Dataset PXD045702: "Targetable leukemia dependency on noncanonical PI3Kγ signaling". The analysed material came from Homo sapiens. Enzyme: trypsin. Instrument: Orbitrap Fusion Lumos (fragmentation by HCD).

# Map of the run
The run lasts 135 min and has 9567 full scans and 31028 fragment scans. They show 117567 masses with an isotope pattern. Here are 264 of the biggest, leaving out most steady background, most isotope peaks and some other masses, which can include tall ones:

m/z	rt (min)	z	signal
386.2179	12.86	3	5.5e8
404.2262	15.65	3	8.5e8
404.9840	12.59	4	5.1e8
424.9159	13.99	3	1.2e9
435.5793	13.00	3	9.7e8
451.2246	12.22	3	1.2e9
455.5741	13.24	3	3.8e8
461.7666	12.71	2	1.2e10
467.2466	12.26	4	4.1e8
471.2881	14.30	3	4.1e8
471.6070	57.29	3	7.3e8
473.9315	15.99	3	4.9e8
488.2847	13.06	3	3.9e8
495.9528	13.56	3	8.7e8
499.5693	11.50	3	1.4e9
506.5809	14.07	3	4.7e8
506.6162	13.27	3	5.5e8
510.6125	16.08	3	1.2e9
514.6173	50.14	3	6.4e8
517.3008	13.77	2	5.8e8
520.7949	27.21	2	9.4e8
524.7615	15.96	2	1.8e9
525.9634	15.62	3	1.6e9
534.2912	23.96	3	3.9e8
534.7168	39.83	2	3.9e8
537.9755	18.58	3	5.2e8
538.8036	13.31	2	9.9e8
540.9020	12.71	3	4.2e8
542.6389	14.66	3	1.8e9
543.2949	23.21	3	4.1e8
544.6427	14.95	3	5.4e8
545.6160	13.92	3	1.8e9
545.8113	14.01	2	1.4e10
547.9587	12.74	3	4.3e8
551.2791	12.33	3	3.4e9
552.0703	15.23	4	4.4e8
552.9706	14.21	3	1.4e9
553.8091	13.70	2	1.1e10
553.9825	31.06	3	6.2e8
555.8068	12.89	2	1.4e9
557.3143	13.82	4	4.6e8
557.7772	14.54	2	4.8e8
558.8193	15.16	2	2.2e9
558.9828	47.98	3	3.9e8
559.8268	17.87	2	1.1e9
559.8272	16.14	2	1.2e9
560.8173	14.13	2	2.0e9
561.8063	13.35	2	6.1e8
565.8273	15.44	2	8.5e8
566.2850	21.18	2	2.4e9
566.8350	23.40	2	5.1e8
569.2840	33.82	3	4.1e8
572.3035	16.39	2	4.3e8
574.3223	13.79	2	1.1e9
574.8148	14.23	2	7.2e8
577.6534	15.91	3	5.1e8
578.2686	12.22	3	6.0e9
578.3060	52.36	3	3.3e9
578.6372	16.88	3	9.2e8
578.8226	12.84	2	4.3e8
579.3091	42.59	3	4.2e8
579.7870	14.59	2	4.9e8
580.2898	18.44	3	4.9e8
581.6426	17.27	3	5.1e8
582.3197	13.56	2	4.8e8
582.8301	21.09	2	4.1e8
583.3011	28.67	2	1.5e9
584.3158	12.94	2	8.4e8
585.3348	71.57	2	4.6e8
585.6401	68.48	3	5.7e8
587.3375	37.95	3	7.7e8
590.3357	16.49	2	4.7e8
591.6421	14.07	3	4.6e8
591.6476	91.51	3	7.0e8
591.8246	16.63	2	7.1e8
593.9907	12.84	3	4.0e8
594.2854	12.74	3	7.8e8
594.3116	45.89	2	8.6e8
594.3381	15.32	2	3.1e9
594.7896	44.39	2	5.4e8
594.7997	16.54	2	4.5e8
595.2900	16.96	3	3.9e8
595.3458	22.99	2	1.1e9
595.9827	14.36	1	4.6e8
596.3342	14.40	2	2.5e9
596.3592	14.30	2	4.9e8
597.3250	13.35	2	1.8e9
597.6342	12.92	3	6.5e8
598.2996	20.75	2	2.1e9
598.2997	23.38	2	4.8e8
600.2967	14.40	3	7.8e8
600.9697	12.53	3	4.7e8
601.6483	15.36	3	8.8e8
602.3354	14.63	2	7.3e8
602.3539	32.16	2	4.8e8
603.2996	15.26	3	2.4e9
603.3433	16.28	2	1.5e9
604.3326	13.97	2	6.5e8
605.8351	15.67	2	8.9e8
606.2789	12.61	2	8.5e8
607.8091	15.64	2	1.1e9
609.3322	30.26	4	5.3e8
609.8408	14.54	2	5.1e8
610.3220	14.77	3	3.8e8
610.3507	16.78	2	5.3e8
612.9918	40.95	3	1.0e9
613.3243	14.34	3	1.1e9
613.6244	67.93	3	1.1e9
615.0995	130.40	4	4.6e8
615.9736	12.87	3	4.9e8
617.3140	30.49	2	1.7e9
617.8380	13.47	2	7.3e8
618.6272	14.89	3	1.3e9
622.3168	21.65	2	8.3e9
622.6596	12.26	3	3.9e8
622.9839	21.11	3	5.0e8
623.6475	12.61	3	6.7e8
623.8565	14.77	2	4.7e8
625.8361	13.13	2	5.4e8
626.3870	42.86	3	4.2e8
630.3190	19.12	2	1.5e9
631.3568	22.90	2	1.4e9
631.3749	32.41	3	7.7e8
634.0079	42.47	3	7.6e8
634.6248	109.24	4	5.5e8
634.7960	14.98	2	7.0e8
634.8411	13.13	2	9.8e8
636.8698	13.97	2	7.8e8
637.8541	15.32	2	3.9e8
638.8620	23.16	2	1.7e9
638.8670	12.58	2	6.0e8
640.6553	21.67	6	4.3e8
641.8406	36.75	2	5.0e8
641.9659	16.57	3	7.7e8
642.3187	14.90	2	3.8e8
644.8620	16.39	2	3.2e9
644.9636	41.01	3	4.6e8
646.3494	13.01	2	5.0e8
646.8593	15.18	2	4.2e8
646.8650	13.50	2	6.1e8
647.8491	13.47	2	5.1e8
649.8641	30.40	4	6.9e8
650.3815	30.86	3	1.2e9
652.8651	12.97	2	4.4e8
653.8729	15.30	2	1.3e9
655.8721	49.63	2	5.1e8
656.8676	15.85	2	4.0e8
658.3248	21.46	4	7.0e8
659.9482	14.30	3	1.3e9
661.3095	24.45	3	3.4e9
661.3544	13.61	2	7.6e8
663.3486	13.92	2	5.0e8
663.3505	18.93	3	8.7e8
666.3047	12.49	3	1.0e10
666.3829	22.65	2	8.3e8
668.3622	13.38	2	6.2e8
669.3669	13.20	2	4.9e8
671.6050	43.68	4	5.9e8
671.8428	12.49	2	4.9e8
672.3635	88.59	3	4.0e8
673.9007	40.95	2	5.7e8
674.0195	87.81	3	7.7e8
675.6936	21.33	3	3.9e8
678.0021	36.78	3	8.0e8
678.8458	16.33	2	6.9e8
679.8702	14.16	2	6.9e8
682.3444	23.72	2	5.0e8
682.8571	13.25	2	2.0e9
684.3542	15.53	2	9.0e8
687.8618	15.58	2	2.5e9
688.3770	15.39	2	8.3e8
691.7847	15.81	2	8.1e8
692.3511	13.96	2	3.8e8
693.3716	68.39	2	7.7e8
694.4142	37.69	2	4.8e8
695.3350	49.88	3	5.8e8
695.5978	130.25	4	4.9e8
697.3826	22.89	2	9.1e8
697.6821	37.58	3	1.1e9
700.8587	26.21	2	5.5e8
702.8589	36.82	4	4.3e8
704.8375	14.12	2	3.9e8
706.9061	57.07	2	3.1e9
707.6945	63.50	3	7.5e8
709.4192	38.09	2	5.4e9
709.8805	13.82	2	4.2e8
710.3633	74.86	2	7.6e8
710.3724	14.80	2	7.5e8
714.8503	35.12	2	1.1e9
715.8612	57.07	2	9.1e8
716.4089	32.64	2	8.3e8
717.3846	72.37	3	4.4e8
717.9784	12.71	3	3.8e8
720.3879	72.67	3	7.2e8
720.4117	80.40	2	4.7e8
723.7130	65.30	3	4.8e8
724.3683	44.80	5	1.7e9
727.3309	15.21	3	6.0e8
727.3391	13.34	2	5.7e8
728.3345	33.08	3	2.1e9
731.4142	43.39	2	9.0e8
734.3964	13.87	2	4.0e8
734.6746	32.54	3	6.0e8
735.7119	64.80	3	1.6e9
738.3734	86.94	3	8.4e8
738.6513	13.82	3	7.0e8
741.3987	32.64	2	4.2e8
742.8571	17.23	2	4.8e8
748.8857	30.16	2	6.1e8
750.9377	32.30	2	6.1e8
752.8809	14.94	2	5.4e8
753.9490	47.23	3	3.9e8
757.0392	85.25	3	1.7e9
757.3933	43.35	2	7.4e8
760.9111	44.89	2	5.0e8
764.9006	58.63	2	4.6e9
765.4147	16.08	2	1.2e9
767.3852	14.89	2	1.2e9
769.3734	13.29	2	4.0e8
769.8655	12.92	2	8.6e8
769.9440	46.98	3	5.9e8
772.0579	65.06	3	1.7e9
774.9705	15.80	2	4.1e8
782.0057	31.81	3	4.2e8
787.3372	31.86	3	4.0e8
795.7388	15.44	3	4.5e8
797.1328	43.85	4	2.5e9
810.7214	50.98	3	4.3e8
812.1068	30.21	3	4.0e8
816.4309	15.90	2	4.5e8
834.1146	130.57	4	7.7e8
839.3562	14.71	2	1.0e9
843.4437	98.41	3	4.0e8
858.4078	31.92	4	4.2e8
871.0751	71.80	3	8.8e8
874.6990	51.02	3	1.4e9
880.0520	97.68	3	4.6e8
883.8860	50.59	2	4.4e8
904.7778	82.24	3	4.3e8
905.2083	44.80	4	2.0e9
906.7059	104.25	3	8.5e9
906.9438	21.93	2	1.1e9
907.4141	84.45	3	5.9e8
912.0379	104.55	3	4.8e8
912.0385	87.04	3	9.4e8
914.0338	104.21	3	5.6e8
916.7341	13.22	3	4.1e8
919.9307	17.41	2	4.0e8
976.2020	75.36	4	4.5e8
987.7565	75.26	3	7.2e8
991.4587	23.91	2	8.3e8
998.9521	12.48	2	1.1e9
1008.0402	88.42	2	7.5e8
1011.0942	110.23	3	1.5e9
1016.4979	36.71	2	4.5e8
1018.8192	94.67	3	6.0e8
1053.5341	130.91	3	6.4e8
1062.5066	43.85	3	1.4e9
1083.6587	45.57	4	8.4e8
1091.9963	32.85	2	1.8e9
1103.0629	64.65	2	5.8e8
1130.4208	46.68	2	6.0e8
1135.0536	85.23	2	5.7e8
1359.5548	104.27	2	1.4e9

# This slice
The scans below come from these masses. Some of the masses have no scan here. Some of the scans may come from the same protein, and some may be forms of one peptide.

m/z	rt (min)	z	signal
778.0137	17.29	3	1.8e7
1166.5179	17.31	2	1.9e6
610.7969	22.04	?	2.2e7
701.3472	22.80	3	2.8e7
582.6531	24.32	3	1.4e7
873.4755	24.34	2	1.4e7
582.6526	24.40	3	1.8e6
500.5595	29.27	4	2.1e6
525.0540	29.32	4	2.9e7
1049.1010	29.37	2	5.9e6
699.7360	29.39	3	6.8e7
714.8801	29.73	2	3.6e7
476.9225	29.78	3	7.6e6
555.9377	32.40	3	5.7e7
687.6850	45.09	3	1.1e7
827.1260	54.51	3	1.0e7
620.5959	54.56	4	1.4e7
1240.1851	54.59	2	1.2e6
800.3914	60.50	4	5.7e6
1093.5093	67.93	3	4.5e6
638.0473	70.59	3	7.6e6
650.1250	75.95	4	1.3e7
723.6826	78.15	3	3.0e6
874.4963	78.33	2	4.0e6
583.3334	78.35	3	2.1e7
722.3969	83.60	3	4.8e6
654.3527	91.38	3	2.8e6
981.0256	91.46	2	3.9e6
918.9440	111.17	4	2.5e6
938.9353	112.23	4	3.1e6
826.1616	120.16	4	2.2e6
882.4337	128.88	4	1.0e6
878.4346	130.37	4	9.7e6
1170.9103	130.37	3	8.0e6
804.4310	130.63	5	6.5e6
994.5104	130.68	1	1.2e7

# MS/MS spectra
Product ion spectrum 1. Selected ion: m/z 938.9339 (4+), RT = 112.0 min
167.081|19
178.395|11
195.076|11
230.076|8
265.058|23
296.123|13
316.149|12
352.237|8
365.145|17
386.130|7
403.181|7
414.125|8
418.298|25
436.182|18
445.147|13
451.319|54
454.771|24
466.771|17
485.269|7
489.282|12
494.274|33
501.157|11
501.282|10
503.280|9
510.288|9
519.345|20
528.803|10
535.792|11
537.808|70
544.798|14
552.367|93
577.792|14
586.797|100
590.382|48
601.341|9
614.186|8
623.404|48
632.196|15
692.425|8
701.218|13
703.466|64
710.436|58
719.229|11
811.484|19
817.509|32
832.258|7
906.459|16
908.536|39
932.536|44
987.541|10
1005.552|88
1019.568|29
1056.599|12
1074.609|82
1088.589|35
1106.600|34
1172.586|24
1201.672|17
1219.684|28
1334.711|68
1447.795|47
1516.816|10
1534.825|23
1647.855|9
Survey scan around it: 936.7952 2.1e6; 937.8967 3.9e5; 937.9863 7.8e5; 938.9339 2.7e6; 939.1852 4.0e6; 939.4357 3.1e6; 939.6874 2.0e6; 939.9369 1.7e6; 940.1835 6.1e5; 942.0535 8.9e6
Peak assignments: 451.319: y1, 552.367: y2, 623.404: y3, 710.436: y4, 811.484: y5, 908.536: y6, 454.771: y6^2, 1172.586: y8, 586.797: y8^2, 418.298: b1, 519.345: b2, 590.382: b3, 703.466: b4, 817.509: b5, 932.536: b6, 1019.568: b7, 1106.600: b8, 1219.684: b9, 1334.711: b10, 1447.795: b11, 1534.825: b12, 692.425: y4-H2O, 489.282: y7-H3PO4^2, 1074.609: y8-H3PO4, 537.808: y8-H3PO4^2, 577.792: y8-H2O^2, 1088.589: b8-H2O, 1201.672: b9-H2O, 1516.816: b12-H2O, 1647.855: b13-H2O, 230.076: internal-ND, 265.058: internal-PS(ph), 316.149: internal-SLD, 403.181: internal-DSSL
Assignment: (tmtpro)-LTALNDSSLDLSMDSDNS(ph)MSVPS(ph)PTSATK(tmtpro)
Certainty: possible
Also possible: (tmtpro)-LTALNDSSLDLSMDS(ph)DNSMSVPS(ph)PTSATK(tmtpro) (unlikely); (tmtpro)-LTALNDSSLDLSMDSDNSMS(ph)VPS(ph)PTSATK(tmtpro) (unlikely)
The doubt is over which residue is modified.
Protein: Poly(A) polymerase alpha (PAPOLA, P51003)

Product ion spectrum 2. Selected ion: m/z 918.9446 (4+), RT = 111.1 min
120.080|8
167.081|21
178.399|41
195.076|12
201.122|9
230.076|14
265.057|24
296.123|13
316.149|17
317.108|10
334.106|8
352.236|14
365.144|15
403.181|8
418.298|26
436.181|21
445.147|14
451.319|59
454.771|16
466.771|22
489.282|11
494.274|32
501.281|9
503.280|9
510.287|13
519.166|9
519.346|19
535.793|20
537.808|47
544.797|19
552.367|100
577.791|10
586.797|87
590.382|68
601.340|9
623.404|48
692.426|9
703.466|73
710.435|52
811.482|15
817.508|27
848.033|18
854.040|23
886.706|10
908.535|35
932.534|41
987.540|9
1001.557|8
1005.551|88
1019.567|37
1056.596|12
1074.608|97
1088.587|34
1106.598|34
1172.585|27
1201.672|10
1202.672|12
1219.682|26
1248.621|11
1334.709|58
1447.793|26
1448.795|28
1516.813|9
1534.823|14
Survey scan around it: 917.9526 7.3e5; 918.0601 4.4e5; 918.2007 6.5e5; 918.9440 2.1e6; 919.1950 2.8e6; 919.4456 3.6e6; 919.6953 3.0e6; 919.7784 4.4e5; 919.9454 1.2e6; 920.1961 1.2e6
Peak assignments: 451.319: y1, 552.367: y2, 623.404: y3, 710.435: y4, 811.482: y5, 908.535: y6, 454.771: y6^2, 1172.585: y8, 586.797: y8^2, 418.298: b1, 519.346: b2, 590.382: b3, 703.466: b4, 817.508: b5, 932.534: b6, 1019.567: b7, 1106.598: b8, 1219.682: b9, 1334.709: b10, 1447.793: b11, 1534.823: b12, 692.426: y4-H2O, 489.282: y7-H3PO4^2, 1074.608: y8-H3PO4, 537.808: y8-H3PO4^2, 577.791: y8-H2O^2, 1001.557: b7-H2O, 1088.587: b8-H2O, 1201.672: b9-H2O, 1516.813: b12-H2O, 201.122: internal-SL, 230.076: internal-ND, 265.057: internal-PS(ph), 316.149: internal-SLD, 317.108: internal-NDS, 334.106: internal-SMD, 403.181: internal-DSSL, 1202.672: b9-H2O M+1, 1448.795: b11 M+1
Assignment: (tmtpro)-LTALNDSSLDLSMDSDNSMSVPS(ph)PTSATK(tmtpro)
Certainty: confident
Protein: Poly(A) polymerase alpha (PAPOLA, P51003)

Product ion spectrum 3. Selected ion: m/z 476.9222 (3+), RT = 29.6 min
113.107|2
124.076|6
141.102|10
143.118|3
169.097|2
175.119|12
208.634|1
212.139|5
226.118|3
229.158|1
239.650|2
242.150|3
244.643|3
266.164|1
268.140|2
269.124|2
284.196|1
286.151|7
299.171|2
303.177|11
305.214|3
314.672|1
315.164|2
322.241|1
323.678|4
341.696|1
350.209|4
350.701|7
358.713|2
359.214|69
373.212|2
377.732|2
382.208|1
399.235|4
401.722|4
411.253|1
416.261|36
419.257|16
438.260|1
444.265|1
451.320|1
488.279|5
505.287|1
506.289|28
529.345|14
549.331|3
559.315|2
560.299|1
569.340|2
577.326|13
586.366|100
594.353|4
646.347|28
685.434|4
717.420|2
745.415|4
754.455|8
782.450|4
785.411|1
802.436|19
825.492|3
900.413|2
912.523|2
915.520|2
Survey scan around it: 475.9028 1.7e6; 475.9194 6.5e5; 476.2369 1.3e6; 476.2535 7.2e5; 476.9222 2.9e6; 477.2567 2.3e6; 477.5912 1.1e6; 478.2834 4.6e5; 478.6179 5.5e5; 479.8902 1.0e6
Peak assignments: 175.119: y1, 303.177: y2, 416.261: y3, 208.634: y3^2, 529.345: y4, 586.366: y5, 685.434: y6, 419.257: b1, 506.289: b2, 577.326: b3, 900.413: b6, 286.151: y2-NH3, 399.235: y3-NH3, 569.340: y5-NH3, 754.455: y7-H3PO4, 377.732: y7-H3PO4^2, 825.492: y8-H3PO4, 912.523: y9-H3PO4, 488.279: b2-H2O, 559.315: b3-H2O, 560.299: b3-NH3, 646.347: b4-H3PO4, 745.415: b5-H3PO4, 802.436: b6-H3PO4, 915.520: b7-H3PO4, 549.331: a3, 444.265: p-H3PO4^3, 242.150: internal-IQ, 284.196: internal-GII, 305.214: intact tag
Assignment: (tmtpro)-NSAS(ph)VGIIQR
Certainty: confident
Protein: Glycerol-3-phosphate acyltransferase 3 (GPAT3, Q53EU6)

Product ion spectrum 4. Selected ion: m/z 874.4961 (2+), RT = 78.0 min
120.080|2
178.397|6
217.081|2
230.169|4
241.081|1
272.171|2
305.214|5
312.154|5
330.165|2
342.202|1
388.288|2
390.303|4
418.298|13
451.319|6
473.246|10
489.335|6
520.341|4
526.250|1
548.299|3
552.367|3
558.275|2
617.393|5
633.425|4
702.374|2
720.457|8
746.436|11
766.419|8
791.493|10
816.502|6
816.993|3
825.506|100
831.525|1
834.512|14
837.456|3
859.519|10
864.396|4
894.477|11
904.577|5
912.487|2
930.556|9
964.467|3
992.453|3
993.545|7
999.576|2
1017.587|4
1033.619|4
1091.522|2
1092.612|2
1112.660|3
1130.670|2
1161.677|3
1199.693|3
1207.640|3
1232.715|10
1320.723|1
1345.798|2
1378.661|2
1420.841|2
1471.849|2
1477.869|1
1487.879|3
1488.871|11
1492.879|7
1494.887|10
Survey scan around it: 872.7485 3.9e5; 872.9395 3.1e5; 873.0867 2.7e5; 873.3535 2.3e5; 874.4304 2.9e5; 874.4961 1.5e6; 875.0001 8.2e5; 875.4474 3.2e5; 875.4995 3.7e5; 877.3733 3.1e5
Peak assignments: 451.319: y1, 418.298: b1, 489.335: b2, 617.393: b3, 746.436: b4, 859.519: b5, 930.556: b6, 1017.587: b7, 1130.670: b8, 520.341: y2-H3PO4, 633.425: y3-H3PO4, 720.457: y4-H3PO4, 791.493: y5-H3PO4, 904.577: y6-H3PO4, 1033.619: y7-H3PO4, 1161.677: y8-H3PO4, 1232.715: y9-H3PO4, 999.576: b7-H2O, 1112.660: b8-H2O, 1199.693: b9-H3PO4, 390.303: a1, 831.525: a5, 825.506: p-H3PO4^2, 305.214: intact tag
Assignment: (tmtpro)-IAQEIASLS(ph)K(tmtpro)
Certainty: confident
Protein: RalA-binding protein 1 (RALBP1, Q15311)

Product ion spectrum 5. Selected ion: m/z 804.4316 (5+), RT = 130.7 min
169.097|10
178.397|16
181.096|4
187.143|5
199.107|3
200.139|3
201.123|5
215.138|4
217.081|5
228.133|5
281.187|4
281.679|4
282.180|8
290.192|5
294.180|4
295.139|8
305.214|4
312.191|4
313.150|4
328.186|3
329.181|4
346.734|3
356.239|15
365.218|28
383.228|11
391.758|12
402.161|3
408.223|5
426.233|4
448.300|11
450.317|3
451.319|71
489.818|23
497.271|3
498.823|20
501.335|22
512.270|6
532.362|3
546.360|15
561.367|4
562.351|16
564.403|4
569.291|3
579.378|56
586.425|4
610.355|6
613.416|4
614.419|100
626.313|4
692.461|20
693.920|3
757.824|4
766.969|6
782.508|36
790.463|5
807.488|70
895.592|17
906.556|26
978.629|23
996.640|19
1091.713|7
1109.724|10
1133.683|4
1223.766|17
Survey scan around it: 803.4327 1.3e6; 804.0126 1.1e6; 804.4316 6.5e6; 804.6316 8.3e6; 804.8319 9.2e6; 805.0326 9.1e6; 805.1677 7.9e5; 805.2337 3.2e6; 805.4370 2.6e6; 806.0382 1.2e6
Peak assignments: 451.319: y1, 579.378: y2, 290.192: y2^2, 692.461: y3, 346.734: y3^2, 807.488: y4, 906.556: y5, 1133.683: y7, 501.335: b2, 614.419: b3, 782.508: b5, 895.592: b6, 996.640: b7, 1109.724: b8, 1223.766: b9, 561.367: y2-H2O, 562.351: y2-NH3, 281.679: y2-NH3^2, 790.463: y4-NH3, 978.629: b7-H2O, 1091.713: b8-H2O, 586.425: a3, 169.097: internal-PA, 181.096: internal-PT-H2O, 187.143: internal-LT-CO, 199.107: internal-PT, 200.139: internal-IN-CO, 215.138: internal-LT, 217.081: internal-SE, 228.133: internal-IN, 282.180: internal-LPA, 294.180: internal-PTI-H2O, 295.139: internal-NPT-H2O, 312.191: internal-PTI, 313.150: internal-NPT, 328.186: internal-LVD, 329.181: internal-TIN, 383.228: internal-PALT, 402.161: internal-SEAN, 426.233: internal-TINP, 512.270: internal-PTIAE, 569.291: internal-PTIAEG, 610.355: internal-PALTIN, 305.214: intact tag
Assignment: (tmtpro)-PVLPALTINPTIAEGPS(ph)PTSEGASEANLVDLQK(tmtpro)
Certainty: possible
Also possible: (tmtpro)-PVLPALTINPTIAEGPSPTSEGAS(ph)EANLVDLQK(tmtpro) (unlikely); (tmtpro)-PVLPALTINPTIAEGPSPTS(ph)EGASEANLVDLQK(tmtpro) (unlikely); (tmtpro)-PVLPALTINPT(ph)IAEGPSPTSEGASEANLVDLQK(tmtpro) (unlikely)
The doubt is over which residue is modified.
Protein: Dual specificity mitogen-activated protein kinase kinase 2 (MAP2K2, P36507)

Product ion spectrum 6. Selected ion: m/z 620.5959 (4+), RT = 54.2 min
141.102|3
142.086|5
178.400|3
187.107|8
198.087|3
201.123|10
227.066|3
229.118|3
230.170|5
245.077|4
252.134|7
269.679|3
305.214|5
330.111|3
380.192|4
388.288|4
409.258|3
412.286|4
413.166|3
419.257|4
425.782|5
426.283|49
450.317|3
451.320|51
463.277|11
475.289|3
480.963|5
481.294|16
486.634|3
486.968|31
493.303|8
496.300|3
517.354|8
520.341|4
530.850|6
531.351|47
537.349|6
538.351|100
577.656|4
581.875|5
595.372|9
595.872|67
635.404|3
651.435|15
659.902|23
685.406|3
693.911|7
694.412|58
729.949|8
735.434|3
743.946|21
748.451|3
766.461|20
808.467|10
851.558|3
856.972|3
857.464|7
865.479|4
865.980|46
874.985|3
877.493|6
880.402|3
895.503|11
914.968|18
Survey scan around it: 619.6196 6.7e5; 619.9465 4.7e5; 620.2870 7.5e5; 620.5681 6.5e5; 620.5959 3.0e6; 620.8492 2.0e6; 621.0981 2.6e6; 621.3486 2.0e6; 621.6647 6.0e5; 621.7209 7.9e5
Peak assignments: 451.320: y1, 538.351: y2, 269.679: y2^2, 651.435: y3, 766.461: y4, 895.503: y5, 419.257: b1, 851.558: b2, 426.283: b2^2, 531.351: b4^2, 595.872: b5^2, 659.902: b6^2, 857.464: b9^2, 914.968: b10^2, 520.341: y2-H2O, 748.451: y4-H2O, 877.493: y5-H2O, 694.412: b7-H3PO4^2, 743.946: b8-H3PO4^2, 808.467: b9-H3PO4^2, 865.980: b10-H3PO4^2, 201.123: internal-LS, 227.066: internal-ED-H2O, 229.118: internal-VE, 245.077: internal-ED, 305.214: intact tag
Assignment: (tmtpro)-NK(tmtpro)PLEQS(ph)VEDLSK(tmtpro)
Certainty: confident
Protein: Isoform 2 of Formin-like protein 1 (FMNL1, O95466-2) (or a close relative)

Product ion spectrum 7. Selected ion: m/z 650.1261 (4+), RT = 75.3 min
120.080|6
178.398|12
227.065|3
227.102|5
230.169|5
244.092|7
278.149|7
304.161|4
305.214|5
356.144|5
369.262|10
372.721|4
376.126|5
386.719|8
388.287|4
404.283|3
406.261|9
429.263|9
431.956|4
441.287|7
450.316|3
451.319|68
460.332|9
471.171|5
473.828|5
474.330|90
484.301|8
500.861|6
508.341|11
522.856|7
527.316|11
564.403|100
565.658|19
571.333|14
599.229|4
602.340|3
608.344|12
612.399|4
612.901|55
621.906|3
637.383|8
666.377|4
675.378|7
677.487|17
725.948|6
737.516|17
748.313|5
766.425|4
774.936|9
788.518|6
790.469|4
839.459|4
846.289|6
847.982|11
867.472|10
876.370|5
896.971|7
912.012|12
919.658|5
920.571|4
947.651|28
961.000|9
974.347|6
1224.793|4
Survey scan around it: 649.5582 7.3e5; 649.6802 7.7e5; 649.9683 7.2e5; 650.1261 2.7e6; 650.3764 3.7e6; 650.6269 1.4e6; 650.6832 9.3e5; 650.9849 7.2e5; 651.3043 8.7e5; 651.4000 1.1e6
Peak assignments: 451.319: y1, 564.403: y2, 677.487: y3, 920.571: y5, 737.516: b1, 369.262: b1^2, 947.651: b3, 474.330: b3^2, 522.856: b4^2, 774.936: b8^2, 839.459: b9^2, 896.971: b10^2, 961.000: b11^2, 788.518: y4-NH3, 1224.793: b6-H3PO4, 612.901: b6-H3PO4^2, 725.948: b8-H3PO4^2, 766.425: b8-NH3^2, 790.469: b9-H3PO4^2, 847.982: b10-H3PO4^2, 912.012: b11-H3PO4^2, 919.658: a3, 227.102: internal-PE, 244.092: internal-DQ, 356.144: internal-PEE, 376.126: internal-PPT(ph), 471.171: internal-PEED, 599.229: internal-PEEDQ, 305.214: intact tag
Assignment: (tmtpro)-K(tmtpro)PLPPT(ph)PEEDQILK(tmtpro)
Certainty: confident
Protein: Tyrosine-protein kinase BTK (BTK, Q06187)

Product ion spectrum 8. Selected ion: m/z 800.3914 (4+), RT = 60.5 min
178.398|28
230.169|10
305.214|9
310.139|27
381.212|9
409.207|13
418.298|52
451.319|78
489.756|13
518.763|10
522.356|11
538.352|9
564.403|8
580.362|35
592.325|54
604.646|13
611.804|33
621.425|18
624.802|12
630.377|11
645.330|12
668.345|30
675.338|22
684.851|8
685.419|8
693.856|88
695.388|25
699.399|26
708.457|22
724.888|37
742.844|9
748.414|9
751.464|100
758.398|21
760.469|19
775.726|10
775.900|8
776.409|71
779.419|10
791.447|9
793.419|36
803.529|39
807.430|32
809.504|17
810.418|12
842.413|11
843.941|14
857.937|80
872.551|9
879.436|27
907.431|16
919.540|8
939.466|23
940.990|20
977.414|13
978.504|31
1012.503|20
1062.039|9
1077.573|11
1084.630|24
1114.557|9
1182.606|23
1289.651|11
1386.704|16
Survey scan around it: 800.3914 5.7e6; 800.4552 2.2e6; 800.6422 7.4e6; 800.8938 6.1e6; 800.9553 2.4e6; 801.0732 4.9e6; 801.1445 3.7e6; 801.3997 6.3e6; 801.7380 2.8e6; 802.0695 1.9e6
Peak assignments: 451.319: y1, 580.362: y2, 695.388: y3, 810.418: y4, 977.414: y5, 742.844: y10^2, 592.325: b3, 776.409: b5, 611.804: b9^2, 668.345: b10^2, 724.888: b11^2, 793.419: b12^2, 857.937: b13^2, 604.646: b14^3, 1012.503: b16^2, 675.338: b16^3, 1062.039: b17^2, 879.436: y5-H3PO4, 978.504: y6-H3PO4, 489.756: y6-H3PO4^2, 1077.573: y7-H3PO4, 1289.651: y9-H3PO4, 645.330: y9-H3PO4^2, 1386.704: y10-H3PO4, 693.856: y10-H3PO4^2, 1114.557: y17-H3PO4^2, 758.398: b5-H2O, 748.414: a5, 775.900: p-H3PO4^4, 310.139: internal-PPD, 409.207: internal-PPDV, 305.214: intact tag
Assignment: (tmtpro)-TGEPSPPHDILHEPPDVVS(ph)DDEK(tmtpro)
Certainty: confident
Protein: RalA-binding protein 1 (RALBP1, Q15311)

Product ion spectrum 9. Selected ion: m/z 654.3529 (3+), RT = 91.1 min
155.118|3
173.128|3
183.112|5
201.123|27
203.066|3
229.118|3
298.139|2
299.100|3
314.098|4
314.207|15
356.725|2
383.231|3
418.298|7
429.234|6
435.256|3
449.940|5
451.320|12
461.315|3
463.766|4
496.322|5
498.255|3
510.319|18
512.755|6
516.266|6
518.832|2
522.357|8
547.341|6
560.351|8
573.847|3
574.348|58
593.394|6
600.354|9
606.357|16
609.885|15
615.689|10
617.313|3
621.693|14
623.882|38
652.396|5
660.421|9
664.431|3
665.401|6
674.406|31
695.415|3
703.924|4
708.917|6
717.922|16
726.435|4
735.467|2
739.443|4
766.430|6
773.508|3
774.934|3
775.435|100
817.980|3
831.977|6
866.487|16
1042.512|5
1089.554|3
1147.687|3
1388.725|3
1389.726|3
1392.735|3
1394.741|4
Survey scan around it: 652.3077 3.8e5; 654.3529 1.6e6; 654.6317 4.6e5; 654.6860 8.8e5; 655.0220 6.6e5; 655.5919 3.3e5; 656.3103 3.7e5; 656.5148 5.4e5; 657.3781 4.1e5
Peak assignments: 299.100: y2, 461.315: b1, 356.725: b4^2, 510.319: b7^2, 1147.687: b8, 574.348: b8^2, 623.882: b9^2, 674.406: b10^2, 717.922: b11^2, 775.435: b12^2, 831.977: b13^2, 201.123: y2-H3PO4, 314.207: y3-H3PO4, 429.234: y4-H3PO4, 516.266: y5-H3PO4, 617.313: y6-H3PO4, 695.415: b4-NH3, 665.401: b10-H2O^2, 708.917: b11-H2O^2, 766.430: b12-H2O^2, 866.487: b14-H3PO4^2, 621.693: p-H3PO4^3, 203.066: internal-SD, 229.118: internal-DL
Assignment: (tmtpro)-RPPGPPLQVTSDLS(ph)L
Certainty: confident
Protein: Isoform 2 of Formin-like protein 1 (FMNL1, O95466-2)

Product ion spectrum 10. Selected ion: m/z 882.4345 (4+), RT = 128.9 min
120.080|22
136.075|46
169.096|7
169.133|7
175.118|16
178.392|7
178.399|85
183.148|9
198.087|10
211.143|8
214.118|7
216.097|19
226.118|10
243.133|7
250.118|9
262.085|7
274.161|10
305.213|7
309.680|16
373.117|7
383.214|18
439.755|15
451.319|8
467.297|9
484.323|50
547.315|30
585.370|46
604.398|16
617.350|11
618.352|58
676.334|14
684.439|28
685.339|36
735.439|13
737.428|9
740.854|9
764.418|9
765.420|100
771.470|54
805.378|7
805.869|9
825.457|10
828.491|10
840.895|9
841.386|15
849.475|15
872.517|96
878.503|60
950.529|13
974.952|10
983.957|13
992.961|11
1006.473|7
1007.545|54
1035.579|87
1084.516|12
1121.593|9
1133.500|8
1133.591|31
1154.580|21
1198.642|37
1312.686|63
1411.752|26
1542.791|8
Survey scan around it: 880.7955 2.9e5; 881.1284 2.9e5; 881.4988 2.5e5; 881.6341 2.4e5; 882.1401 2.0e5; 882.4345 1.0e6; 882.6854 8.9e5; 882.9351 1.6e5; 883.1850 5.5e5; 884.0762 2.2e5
Peak assignments: 175.118: y1, 484.323: y4, 585.370: y5, 684.439: y6, 771.470: y7, 872.517: y8, 1035.579: y9, 1198.642: y10, 1312.686: y11, 1411.752: y12, 1542.791: y13, 547.315: b2, 618.352: b3, 765.420: b4, 878.503: b5, 1007.545: b6, 1154.580: b7, 467.297: y4-NH3, 737.428: a4, 198.087: internal-NT-H2O, 214.118: internal-VN, 216.097: internal-NT, 243.133: internal-IE, 262.085: internal-M(ox)N, 120.080: F immonium, 136.075: Y immonium, 305.213: intact tag
Assignment: (tmtpro)-NQAFIEM(ox)NTEEAANTMVNYYTSVTPVLR
Certainty: confident
Protein: Polypyrimidine tract-binding protein 1 (PTBP1, P26599)

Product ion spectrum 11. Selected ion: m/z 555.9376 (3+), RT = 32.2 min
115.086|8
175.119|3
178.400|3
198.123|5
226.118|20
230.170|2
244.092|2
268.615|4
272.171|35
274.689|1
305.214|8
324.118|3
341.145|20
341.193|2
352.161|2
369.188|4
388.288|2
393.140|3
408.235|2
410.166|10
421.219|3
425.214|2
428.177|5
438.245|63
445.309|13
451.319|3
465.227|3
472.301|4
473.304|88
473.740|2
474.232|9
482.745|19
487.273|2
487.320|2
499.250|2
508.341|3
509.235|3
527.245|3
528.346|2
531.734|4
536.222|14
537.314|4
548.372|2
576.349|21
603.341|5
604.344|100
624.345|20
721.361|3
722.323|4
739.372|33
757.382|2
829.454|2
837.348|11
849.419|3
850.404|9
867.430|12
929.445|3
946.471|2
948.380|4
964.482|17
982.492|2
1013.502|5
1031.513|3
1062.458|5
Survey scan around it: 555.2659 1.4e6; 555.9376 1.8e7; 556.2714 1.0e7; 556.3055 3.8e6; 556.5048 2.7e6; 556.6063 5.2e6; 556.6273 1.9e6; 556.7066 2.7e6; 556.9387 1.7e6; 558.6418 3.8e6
Peak assignments: -
Assignment: unknown

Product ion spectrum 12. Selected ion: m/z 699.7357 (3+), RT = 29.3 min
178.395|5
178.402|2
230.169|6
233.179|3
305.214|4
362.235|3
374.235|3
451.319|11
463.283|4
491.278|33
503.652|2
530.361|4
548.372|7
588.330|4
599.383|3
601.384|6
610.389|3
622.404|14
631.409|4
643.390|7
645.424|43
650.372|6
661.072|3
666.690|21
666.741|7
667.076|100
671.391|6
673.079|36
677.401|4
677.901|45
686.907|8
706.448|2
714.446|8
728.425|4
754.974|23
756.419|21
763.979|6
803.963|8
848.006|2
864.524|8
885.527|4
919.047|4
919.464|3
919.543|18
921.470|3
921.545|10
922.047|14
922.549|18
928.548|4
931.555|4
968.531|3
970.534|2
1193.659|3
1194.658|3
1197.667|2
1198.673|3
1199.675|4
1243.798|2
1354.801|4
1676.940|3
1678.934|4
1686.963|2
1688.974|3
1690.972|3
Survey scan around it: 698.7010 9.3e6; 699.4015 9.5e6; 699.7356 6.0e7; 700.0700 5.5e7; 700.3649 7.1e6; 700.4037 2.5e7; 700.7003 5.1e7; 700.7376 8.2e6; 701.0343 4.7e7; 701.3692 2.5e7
Peak assignments: 451.319: y1, 548.372: y2, 645.424: y3, 671.391: y6^2, 803.963: y9^2, 362.235: b1, 491.278: b2, 588.330: b3, 756.419: b5, 643.390: b7^2, 530.361: y2-H2O, 714.446: y4-H3PO4, 1243.798: y6-H3PO4, 622.404: y6-H3PO4^2, 706.448: y8-H3PO4^2, 754.974: y9-H3PO4^2, 1354.801: b8-H3PO4, 677.901: b8-H3PO4^2, 463.283: a2, 728.425: a5, 667.076: p-H3PO4^3, 305.214: intact tag
Assignment: (tmtpro)-GEPPAPK(tmtpro)S(ph)PPK(tmtpro)
Certainty: confident
Protein: Isoform 2 of Formin-like protein 1 (FMNL1, O95466-2) (or a close relative)

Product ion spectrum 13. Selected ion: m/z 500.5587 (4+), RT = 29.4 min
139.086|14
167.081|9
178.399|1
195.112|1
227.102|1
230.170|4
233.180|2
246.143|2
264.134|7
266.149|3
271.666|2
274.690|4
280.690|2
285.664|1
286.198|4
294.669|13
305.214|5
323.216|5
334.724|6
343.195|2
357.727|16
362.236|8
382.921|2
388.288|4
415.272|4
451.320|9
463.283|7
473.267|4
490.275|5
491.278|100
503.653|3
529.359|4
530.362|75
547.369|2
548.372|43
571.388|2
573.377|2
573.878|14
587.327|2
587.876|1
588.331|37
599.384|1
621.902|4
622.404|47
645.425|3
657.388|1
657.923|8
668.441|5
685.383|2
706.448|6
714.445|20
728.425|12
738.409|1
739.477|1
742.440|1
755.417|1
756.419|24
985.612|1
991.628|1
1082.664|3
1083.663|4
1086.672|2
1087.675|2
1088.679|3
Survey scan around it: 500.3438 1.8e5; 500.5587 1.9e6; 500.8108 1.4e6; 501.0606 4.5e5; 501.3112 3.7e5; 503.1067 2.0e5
Against scan 12, this peptide measures about 97.98 Da lighter. The peaks in common include scan 12's b1, b2, b3, b5, y1, y2 and y3. Shifted by that mass, divided by the ion's charge: scan 12's y6^2 to 622.404.
Peak assignments: 451.320: y1, 548.372: y2, 274.690: y2^2, 645.425: y3, 323.216: y3^2, 714.445: y4, 357.727: y4^2, 573.878: y5^2, 382.921: y5^3, 622.404: y6^2, 415.272: y6^3, 657.923: y7^2, 706.448: y8^2, 503.653: y9^3, 362.236: b1, 491.278: b2, 588.331: b3, 685.383: b4, 756.419: b5, 530.362: y2-H2O, 473.267: b2-H2O, 738.409: b5-H2O, 463.283: a2, 657.388: a4, 728.425: a5, 139.086: internal-S(-h2o)P-CO, 167.081: internal-S(-h2o)P, 195.112: internal-PP, 227.102: internal-EP, 264.134: internal-S(-h2o)PP, 266.149: internal-PPA, 599.384: internal-PK(tmtpro)S(-h2o), 305.214: intact tag
Assignment: (tmtpro)-GEPPAPK(tmtpro)S(-h2o)PPK(tmtpro)
Certainty: probable
Protein: Isoform 2 of Formin-like protein 1 (FMNL1, O95466-2) (or a close relative)

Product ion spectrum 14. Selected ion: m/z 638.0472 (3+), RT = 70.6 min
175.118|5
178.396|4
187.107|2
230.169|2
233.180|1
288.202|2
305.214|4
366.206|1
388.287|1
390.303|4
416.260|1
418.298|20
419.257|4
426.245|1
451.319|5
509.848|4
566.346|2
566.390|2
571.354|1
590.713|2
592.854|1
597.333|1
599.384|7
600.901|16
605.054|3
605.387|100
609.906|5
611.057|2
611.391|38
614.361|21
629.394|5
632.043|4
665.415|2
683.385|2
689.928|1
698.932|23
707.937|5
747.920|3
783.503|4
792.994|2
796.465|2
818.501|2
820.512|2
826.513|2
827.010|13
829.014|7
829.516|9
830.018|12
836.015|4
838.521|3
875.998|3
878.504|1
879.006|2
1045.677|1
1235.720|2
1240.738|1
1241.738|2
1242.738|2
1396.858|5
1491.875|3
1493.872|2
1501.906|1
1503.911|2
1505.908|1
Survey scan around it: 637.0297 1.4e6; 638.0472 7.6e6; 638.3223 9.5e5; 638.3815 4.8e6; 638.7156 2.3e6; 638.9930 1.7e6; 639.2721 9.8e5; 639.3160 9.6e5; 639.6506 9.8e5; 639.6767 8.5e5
Peak assignments: 175.118: y1, 288.202: y2, 416.260: y3, 614.361: y5, 747.920: y10^2, 418.298: b1, 509.848: b4^2, 566.390: b5^2, 597.333: y5-NH3, 683.385: y6-H3PO4, 796.465: y7-H3PO4, 1396.858: y10-H3PO4, 698.932: y10-H3PO4^2, 600.901: b6-H3PO4^2, 390.303: a1, 605.387: p-H3PO4^3, 632.043: p-H2O^3, 305.214: intact tag
Assignment: (tmtpro)-IPAK(tmtpro)LS(ph)PTQLR
Certainty: confident
Protein: Protein timeless homolog (TIMELESS, Q9UNS1)

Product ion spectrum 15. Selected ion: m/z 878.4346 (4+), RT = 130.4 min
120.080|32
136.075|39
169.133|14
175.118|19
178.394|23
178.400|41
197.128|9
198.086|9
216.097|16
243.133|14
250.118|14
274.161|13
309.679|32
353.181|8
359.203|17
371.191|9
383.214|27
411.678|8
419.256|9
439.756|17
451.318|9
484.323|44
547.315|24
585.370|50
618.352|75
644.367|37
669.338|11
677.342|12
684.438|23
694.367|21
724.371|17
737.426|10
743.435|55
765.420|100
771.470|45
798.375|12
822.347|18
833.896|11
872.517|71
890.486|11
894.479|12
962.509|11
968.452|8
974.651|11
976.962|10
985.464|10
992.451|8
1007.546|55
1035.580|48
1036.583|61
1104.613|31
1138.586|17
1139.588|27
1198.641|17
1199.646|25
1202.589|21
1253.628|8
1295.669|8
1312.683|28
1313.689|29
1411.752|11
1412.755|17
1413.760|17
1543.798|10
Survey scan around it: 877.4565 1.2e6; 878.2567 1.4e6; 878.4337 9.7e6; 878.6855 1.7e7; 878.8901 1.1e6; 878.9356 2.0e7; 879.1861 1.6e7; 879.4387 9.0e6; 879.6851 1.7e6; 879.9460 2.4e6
Compared with scan 10, the neutral mass is about 16.00 Da lighter. Shared peaks include scan 10's y5, y6, y7, y8, y9, y10, y11 and y12. Moved by the same mass: scan 10's b7 to 1138.586.
Peak assignments: 175.118: y1, 484.323: y4, 585.370: y5, 684.438: y6, 771.470: y7, 872.517: y8, 1035.580: y9, 1198.641: y10, 1312.683: y11, 1411.752: y12, 419.256: b1, 547.315: b2, 618.352: b3, 765.420: b4, 1007.546: b6, 1138.586: b7, 1295.669: y11-NH3, 737.426: a4, 169.133: internal-PV-CO, 197.128: internal-PV, 198.086: internal-NT-H2O, 216.097: internal-NT, 243.133: internal-IE, 120.080: F immonium, 136.075: Y immonium, 1036.583: y9 M+1, 1199.646: y10 M+1, 1313.689: y11 M+1, 1412.755: y12 M+1, 1413.760: y12 M+2
Assignment: (tmtpro)-NQAFIEMNTEEAANTMVNYYTSVTPVLR
Certainty: confident
Protein: Polypyrimidine tract-binding protein 1 (PTBP1, P26599)

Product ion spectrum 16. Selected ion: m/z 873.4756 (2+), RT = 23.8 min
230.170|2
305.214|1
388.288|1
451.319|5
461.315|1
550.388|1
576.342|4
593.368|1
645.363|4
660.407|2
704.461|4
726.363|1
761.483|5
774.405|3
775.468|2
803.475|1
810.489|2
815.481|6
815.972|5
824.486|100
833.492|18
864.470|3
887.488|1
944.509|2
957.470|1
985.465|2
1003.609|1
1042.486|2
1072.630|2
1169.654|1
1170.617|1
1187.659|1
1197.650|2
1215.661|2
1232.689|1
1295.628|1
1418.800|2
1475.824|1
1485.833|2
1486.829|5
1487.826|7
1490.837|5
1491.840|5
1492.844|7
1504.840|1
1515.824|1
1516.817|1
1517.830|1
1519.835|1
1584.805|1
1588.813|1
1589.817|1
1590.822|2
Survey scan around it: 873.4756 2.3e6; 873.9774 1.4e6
Peak assignments: 451.319: y1, 550.388: y2, 704.461: y4, 761.483: y5, 1003.609: y7, 1170.617: y8, 461.315: b1, 576.342: b2, 985.465: b5, 1042.486: b6, 1295.628: b9, 1072.630: y8-H3PO4, 1187.659: y9-H3PO4, 645.363: b3-H3PO4, 774.405: b4-H3PO4, 887.488: b5-H3PO4, 944.509: b6-H3PO4, 1197.650: b9-H3PO4, 957.470: a5, 824.486: p-H3PO4^2, 864.470: p-H2O^2, 305.214: intact tag
Assignment: (tmtpro)-RDS(ph)ELGPGVK(tmtpro)
Certainty: confident
Protein: Isoform 2 of Formin-like protein 1 (FMNL1, O95466-2) (or a close relative)

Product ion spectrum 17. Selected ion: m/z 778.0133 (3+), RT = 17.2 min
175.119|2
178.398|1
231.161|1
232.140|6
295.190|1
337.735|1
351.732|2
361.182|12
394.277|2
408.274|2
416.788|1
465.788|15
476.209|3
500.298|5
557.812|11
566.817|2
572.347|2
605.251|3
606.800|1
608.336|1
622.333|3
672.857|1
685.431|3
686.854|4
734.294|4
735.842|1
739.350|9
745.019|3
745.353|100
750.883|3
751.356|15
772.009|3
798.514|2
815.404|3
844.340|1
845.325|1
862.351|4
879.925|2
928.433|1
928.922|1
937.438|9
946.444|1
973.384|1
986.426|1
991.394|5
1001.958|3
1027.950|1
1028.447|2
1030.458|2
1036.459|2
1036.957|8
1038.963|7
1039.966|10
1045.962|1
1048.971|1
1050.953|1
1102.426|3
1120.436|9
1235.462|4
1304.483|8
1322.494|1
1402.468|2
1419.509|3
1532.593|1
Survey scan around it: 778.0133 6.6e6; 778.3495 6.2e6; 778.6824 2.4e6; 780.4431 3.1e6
Peak assignments: 175.119: y1, 232.140: y2, 361.182: y3, 476.209: y4, 605.251: y5, 734.294: y6, 862.351: y7, 991.394: y8, 1120.436: y9, 1235.462: y10, 1402.468: y11, 231.161: b1^2, 295.190: b2^2, 351.732: b3^2, 408.274: b4^2, 465.788: b5^2, 606.800: b7^2, 735.842: b9^2, 928.922: b12^2, 986.426: b13^2, 1050.953: b14^2, 844.340: y7-H2O, 845.325: y7-NH3, 973.384: y8-H2O, 1102.426: y9-H2O, 1304.483: y11-H3PO4, 1419.509: y12-H3PO4, 1532.593: y13-H3PO4, 572.347: b2-NH3, 685.431: b3-NH3, 798.514: b4-NH3, 500.298: b6-H3PO4^2, 557.812: b7-H3PO4^2, 622.333: b8-H3PO4^2, 686.854: b9-H3PO4^2, 750.883: b10-H3PO4^2, 815.404: b11-H3PO4^2, 879.925: b12-H3PO4^2, 937.438: b13-H3PO4^2, 1001.958: b14-H3PO4^2, 745.353: p-H3PO4^3, 772.009: p-H2O^3
Assignment: (tmtpro)-RQLLDS(ph)DEEQEEDEGR
Certainty: confident
Protein: Protein timeless homolog (TIMELESS, Q9UNS1)

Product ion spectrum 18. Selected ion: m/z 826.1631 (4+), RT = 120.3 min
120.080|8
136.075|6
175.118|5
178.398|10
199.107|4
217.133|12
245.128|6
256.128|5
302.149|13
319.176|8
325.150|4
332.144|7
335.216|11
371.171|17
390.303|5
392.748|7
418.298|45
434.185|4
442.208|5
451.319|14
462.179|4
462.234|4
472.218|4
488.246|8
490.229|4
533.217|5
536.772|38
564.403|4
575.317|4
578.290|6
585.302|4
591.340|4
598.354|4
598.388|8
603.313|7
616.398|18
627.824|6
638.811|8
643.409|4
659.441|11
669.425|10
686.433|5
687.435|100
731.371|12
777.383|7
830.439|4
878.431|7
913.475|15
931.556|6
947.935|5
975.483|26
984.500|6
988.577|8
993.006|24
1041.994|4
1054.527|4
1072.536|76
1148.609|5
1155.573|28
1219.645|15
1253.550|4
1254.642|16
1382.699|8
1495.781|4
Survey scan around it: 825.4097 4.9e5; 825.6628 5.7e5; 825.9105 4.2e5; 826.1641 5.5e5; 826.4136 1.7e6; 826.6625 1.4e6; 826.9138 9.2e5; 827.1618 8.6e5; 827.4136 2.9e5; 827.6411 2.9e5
Peak assignments: 175.118: y1, 777.383: y7, 878.431: y8, 975.483: y9, 488.246: y9^2, 1072.536: y10, 536.772: y10^2, 1253.550: y11, 1041.994: y19^2, 418.298: b1, 616.398: b3, 687.435: b4, 931.556: b6, 988.577: b7, 1148.609: b8, 1219.645: b9, 1054.527: y10-H2O, 1155.573: y11-H3PO4, 578.290: y11-H3PO4^2, 1254.642: y12-H3PO4, 627.824: y12-H3PO4^2, 1382.699: y13-H3PO4, 1495.781: y14-H3PO4, 993.006: y19-H3PO4^2, 598.388: b3-H2O, 669.425: b4-H2O, 390.303: a1, 659.441: a4, 199.107: internal-PT, 217.133: internal-PF-CO, 245.128: internal-PF, 256.128: internal-PGT, 302.149: internal-PFG, 462.179: internal-PFGC(cam), 490.229: internal-PGTSF, 533.217: internal-PFGC(cam)A, 603.313: internal-PGTSFL, 120.080: F immonium
Assignment: (tmtpro)-LPTAPFGC(cam)APGTSFLQVT(ph)PPTSQNTTAR
Certainty: confident
Protein: Zinc finger protein 280C (ZNF280C, Q8ND82)

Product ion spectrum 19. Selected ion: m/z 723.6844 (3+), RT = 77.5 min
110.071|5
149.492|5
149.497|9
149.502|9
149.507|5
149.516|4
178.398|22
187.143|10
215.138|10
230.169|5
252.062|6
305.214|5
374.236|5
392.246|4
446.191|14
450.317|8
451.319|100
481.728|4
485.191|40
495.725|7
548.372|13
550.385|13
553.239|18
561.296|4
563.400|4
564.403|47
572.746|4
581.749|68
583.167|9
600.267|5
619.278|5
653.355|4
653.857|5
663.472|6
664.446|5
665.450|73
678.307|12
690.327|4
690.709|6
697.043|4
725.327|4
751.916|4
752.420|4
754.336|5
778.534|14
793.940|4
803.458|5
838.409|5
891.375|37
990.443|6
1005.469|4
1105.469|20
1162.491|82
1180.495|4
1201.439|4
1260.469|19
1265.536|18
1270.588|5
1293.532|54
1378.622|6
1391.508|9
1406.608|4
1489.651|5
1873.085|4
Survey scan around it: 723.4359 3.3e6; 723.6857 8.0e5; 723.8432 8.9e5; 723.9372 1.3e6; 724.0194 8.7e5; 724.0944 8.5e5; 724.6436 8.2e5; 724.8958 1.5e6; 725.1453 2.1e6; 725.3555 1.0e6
Peak assignments: 451.319: y1, 564.403: y2, 665.450: y3, 778.534: y4, 793.940: y12^2, 583.167: b4, 1260.469: b11, 1391.508: b12, 485.191: b4-H3PO4, 891.375: b8-H3PO4, 446.191: b8-H3PO4^2, 990.443: b9-H3PO4, 495.725: b9-H3PO4^2, 1105.469: b10-H3PO4, 553.239: b10-H3PO4^2, 1162.491: b11-H3PO4, 581.749: b11-H3PO4^2, 1293.532: b12-H3PO4, 1406.608: b13-H3PO4, 754.336: b14-H3PO4^2, 187.143: internal-IT-CO, 215.138: internal-IT, 305.214: intact tag
Assignment: (ac)-S(ph)C(cam)GRPPPDVDGMITLK(tmtpro)
Certainty: confident
Protein: Serine/arginine-rich splicing factor 8 (SRSF8, Q9BRL6)

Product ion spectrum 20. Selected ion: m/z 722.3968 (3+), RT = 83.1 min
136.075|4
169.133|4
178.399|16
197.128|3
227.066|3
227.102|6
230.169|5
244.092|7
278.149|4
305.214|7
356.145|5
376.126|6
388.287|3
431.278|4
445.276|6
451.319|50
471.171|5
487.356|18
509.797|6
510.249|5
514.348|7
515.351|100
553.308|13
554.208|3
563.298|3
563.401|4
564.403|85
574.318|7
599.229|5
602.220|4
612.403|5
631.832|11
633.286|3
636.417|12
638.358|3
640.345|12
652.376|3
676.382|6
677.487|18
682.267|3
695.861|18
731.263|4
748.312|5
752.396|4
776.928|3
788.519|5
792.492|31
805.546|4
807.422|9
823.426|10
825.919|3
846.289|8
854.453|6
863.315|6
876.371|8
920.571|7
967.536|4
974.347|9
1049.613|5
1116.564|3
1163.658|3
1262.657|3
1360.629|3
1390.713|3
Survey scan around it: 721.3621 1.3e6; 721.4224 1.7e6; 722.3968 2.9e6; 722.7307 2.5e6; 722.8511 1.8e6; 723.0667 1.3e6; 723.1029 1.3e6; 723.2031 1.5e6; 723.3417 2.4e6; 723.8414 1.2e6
Relative to scan 7, the neutral mass is about 432.31 Da lighter. Shared peaks include that scan's y1, y2, y3 and y5. Moved by the same mass: that scan's b3 to 515.351 (b2 here).
Peak assignments: 451.319: y1, 564.403: y2, 677.487: y3, 805.546: y4, 920.571: y5, 1049.613: y6, 638.358: y8^2, 825.919: y11^2, 515.351: b2, 612.403: b3, 1116.564: b7, 1360.629: b9, 788.519: y4-NH3, 776.928: y11-H3PO4^2, 792.492: b5-H3PO4, 1262.657: b9-H3PO4, 1390.713: b10-H3PO4, 487.356: a2, 227.102: internal-PE, 244.092: internal-DQ, 356.145: internal-PEE, 376.126: internal-PPT(ph), 471.171: internal-PEED, 599.229: internal-PEEDQ, 602.220: internal-PPT(ph)PE, 731.263: internal-PPT(ph)PEE, 305.214: intact tag
Assignment: (tmtpro)-PLPPT(ph)PEEDQILK(tmtpro)
Certainty: confident
Protein: Tyrosine-protein kinase BTK (BTK, Q06187)

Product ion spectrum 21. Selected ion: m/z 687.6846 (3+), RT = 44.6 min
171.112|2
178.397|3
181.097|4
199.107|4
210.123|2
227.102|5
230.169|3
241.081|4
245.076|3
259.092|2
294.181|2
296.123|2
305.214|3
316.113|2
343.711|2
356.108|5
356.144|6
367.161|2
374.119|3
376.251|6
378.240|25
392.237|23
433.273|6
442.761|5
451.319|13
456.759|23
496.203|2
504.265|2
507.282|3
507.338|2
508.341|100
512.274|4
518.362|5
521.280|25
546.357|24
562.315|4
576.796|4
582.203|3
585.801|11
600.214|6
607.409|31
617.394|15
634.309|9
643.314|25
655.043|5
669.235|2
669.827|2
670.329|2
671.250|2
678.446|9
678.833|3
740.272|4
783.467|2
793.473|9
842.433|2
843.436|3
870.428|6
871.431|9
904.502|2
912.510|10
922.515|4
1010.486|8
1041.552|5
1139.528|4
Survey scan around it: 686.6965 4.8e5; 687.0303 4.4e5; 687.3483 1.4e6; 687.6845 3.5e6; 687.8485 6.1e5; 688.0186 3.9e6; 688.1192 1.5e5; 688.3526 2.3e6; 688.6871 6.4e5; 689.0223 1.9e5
Peak assignments: 451.319: y1, 508.341: y2, 607.409: y3, 678.446: y4, 793.473: y5, 922.515: y6, 376.251: b1, 433.273: b2, 546.357: b3, 617.394: b4, 1010.486: b7, 1139.528: b8, 904.502: y6-H2O, 783.467: b6-H3PO4, 912.510: b7-H3PO4, 1041.552: b8-H3PO4, 518.362: a3, 171.112: internal-GL, 199.107: internal-PE-CO, 227.102: internal-PE, 241.081: internal-EE-H2O, 245.076: internal-ED, 259.092: internal-EE, 316.113: internal-EDA, 356.108: internal-EED-H2O, 356.144: internal-PEE, 374.119: internal-EED, 600.214: internal-PEEED, 671.250: internal-PEEEDA, 305.214: intact tag
Assignment: (tmtpro)-AGLAS(ph)PEEEDAVGK(tmtpro)
Certainty: confident
Protein: Protein timeless homolog (TIMELESS, Q9UNS1)

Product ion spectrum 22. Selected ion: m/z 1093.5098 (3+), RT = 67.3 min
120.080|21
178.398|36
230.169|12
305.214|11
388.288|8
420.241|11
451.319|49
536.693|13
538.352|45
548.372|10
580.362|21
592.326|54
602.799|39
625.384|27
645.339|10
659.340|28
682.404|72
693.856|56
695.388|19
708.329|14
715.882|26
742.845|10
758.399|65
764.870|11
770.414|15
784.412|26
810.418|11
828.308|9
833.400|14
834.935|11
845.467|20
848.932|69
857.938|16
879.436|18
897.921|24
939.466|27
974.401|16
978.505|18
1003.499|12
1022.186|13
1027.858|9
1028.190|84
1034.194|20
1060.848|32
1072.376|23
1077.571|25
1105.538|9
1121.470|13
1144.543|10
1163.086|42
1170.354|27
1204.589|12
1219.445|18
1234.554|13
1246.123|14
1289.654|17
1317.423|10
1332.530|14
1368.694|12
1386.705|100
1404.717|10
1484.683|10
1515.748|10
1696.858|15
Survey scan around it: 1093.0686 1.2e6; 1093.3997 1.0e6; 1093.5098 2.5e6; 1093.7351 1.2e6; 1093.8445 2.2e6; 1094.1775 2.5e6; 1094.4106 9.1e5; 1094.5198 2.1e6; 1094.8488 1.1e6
Compared with scan 8, the neutral mass is about 79.97 Da heavier. Recurring here: scan 8's b3, y1, y2, y3, y4 and y10^2. Moved by the same mass, divided by the ion's charge: that scan's b10^2 to 708.329, b11^2 to 764.870, b12^2 to 833.400, b13^2 to 897.921.
Peak assignments: 451.319: y1, 580.362: y2, 695.388: y3, 810.418: y4, 1484.683: y10, 742.845: y10^2, 592.326: b3, 708.329: b10^2, 764.870: b11^2, 833.400: b12^2, 897.921: b13^2, 879.436: y5-H3PO4, 978.505: y6-H3PO4, 1077.571: y7-H3PO4, 1289.654: y9-H3PO4, 1386.705: y10-H3PO4, 693.856: y10-H3PO4^2, 1515.748: y11-H3PO4, 1163.086: y18-H3PO4^2, 758.399: b5-H3PO4, 1204.589: b9-H3PO4, 602.799: b9-H3PO4^2, 659.340: b10-H3PO4^2, 715.882: b11-H3PO4^2, 784.412: b12-H3PO4^2, 1696.858: b13-H3PO4, 848.932: b13-H3PO4^2, 1003.499: b16-H3PO4^2, 1060.848: p-H3PO4^3, 305.214: intact tag
Assignment: (tmtpro)-TGEPS(ph)PPHDILHEPPDVVS(ph)DDEK(tmtpro)
Certainty: confident
Protein: RalA-binding protein 1 (RALBP1, Q15311)

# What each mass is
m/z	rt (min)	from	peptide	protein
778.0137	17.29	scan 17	(tmtpro)-RQLLDS(ph)DEEQEEDEGR	TIMELESS
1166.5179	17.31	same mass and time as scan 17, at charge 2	(tmtpro)-RQLLDS(ph)DEEQEEDEGR	TIMELESS
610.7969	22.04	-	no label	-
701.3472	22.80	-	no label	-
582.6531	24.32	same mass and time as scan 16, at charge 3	(tmtpro)-RDS(ph)ELGPGVK(tmtpro)	FMNL1 (or a close relative)
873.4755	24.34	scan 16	(tmtpro)-RDS(ph)ELGPGVK(tmtpro)	FMNL1 (or a close relative)
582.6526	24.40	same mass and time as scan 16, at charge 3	(tmtpro)-RDS(ph)ELGPGVK(tmtpro)	FMNL1 (or a close relative)
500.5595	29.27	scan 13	(tmtpro)-GEPPAPK(tmtpro)S(-h2o)PPK(tmtpro)	FMNL1 (or a close relative)
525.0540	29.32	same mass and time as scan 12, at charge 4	(tmtpro)-GEPPAPK(tmtpro)S(ph)PPK(tmtpro)	FMNL1 (or a close relative)
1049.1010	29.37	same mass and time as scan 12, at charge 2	(tmtpro)-GEPPAPK(tmtpro)S(ph)PPK(tmtpro)	FMNL1 (or a close relative)
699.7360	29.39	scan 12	(tmtpro)-GEPPAPK(tmtpro)S(ph)PPK(tmtpro)	FMNL1 (or a close relative)
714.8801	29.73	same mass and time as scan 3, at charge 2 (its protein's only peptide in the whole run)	(tmtpro)-NSAS(ph)VGIIQR	GPAT3 (rests on one peptide)
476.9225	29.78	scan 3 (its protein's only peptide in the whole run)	(tmtpro)-NSAS(ph)VGIIQR	GPAT3 (rests on one peptide)
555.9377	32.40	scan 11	no label	-
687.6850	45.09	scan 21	(tmtpro)-AGLAS(ph)PEEEDAVGK(tmtpro)	TIMELESS
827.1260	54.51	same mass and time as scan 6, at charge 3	(tmtpro)-NK(tmtpro)PLEQS(ph)VEDLSK(tmtpro)	FMNL1 (or a close relative)
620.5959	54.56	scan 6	(tmtpro)-NK(tmtpro)PLEQS(ph)VEDLSK(tmtpro)	FMNL1 (or a close relative)
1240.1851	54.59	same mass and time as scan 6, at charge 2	(tmtpro)-NK(tmtpro)PLEQS(ph)VEDLSK(tmtpro)	FMNL1 (or a close relative)
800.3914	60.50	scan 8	(tmtpro)-TGEPSPPHDILHEPPDVVS(ph)DDEK(tmtpro)	RALBP1
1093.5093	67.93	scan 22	(tmtpro)-TGEPS(ph)PPHDILHEPPDVVS(ph)DDEK(tmtpro)	RALBP1
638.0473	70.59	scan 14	(tmtpro)-IPAK(tmtpro)LS(ph)PTQLR	TIMELESS
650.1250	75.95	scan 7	(tmtpro)-K(tmtpro)PLPPT(ph)PEEDQILK(tmtpro)	BTK
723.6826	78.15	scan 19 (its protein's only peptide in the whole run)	(ac)-S(ph)C(cam)GRPPPDVDGMITLK(tmtpro)	SRSF8 (rests on one peptide)
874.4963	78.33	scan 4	(tmtpro)-IAQEIASLS(ph)K(tmtpro)	RALBP1
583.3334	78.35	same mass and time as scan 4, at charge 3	(tmtpro)-IAQEIASLS(ph)K(tmtpro)	RALBP1
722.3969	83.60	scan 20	(tmtpro)-PLPPT(ph)PEEDQILK(tmtpro)	BTK
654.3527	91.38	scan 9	(tmtpro)-RPPGPPLQVTSDLS(ph)L	FMNL1
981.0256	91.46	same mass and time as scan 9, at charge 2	(tmtpro)-RPPGPPLQVTSDLS(ph)L	FMNL1
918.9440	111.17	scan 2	(tmtpro)-LTALNDSSLDLSMDSDNSMSVPS(ph)PTSATK(tmtpro)	PAPOLA
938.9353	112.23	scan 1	(tmtpro)-LTALNDSSLDLSMDSDNS(ph)MSVPS(ph)PTSATK(tmtpro) (site uncertain)	PAPOLA
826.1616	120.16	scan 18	(tmtpro)-LPTAPFGC(cam)APGTSFLQVT(ph)PPTSQNTTAR	ZNF280C
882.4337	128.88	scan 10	(tmtpro)-NQAFIEM(ox)NTEEAANTMVNYYTSVTPVLR	PTBP1
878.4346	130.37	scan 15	(tmtpro)-NQAFIEMNTEEAANTMVNYYTSVTPVLR	PTBP1
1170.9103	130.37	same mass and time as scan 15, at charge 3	(tmtpro)-NQAFIEMNTEEAANTMVNYYTSVTPVLR	PTBP1
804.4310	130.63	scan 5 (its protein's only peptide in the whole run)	(tmtpro)-PVLPALTINPTIAEGPS(ph)PTSEGASEANLVDLQK(tmtpro) (site uncertain)	MAP2K2 (rests on one peptide)
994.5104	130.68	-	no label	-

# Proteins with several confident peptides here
- Scans 4, 8 and 22: 2 peptides of RalA-binding protein 1 (RALBP1, Q15311). These scans cover residues 44-66 and 455-464 of its 655 residues.
- Scans 6, 9, 12, 13 and 16: 4 peptides of Isoform 2 of Formin-like protein 1 (FMNL1, O95466-2). These scans cover residues 178-190, 622-631, 1024-1034 and 1090-1104 of its 1104 residues. 3 of the peptides could also come from a close relative.
- Scans 7 and 20: 2 peptides of Tyrosine-protein kinase BTK (BTK, Q06187). These scans cover residues 186-199 of its 659 residues.
- Scans 14, 17 and 21: 3 peptides of Protein timeless homolog (TIMELESS, Q9UNS1). These scans cover residues 1082-1092, 1145-1158 and 1168-1183 of its 1208 residues.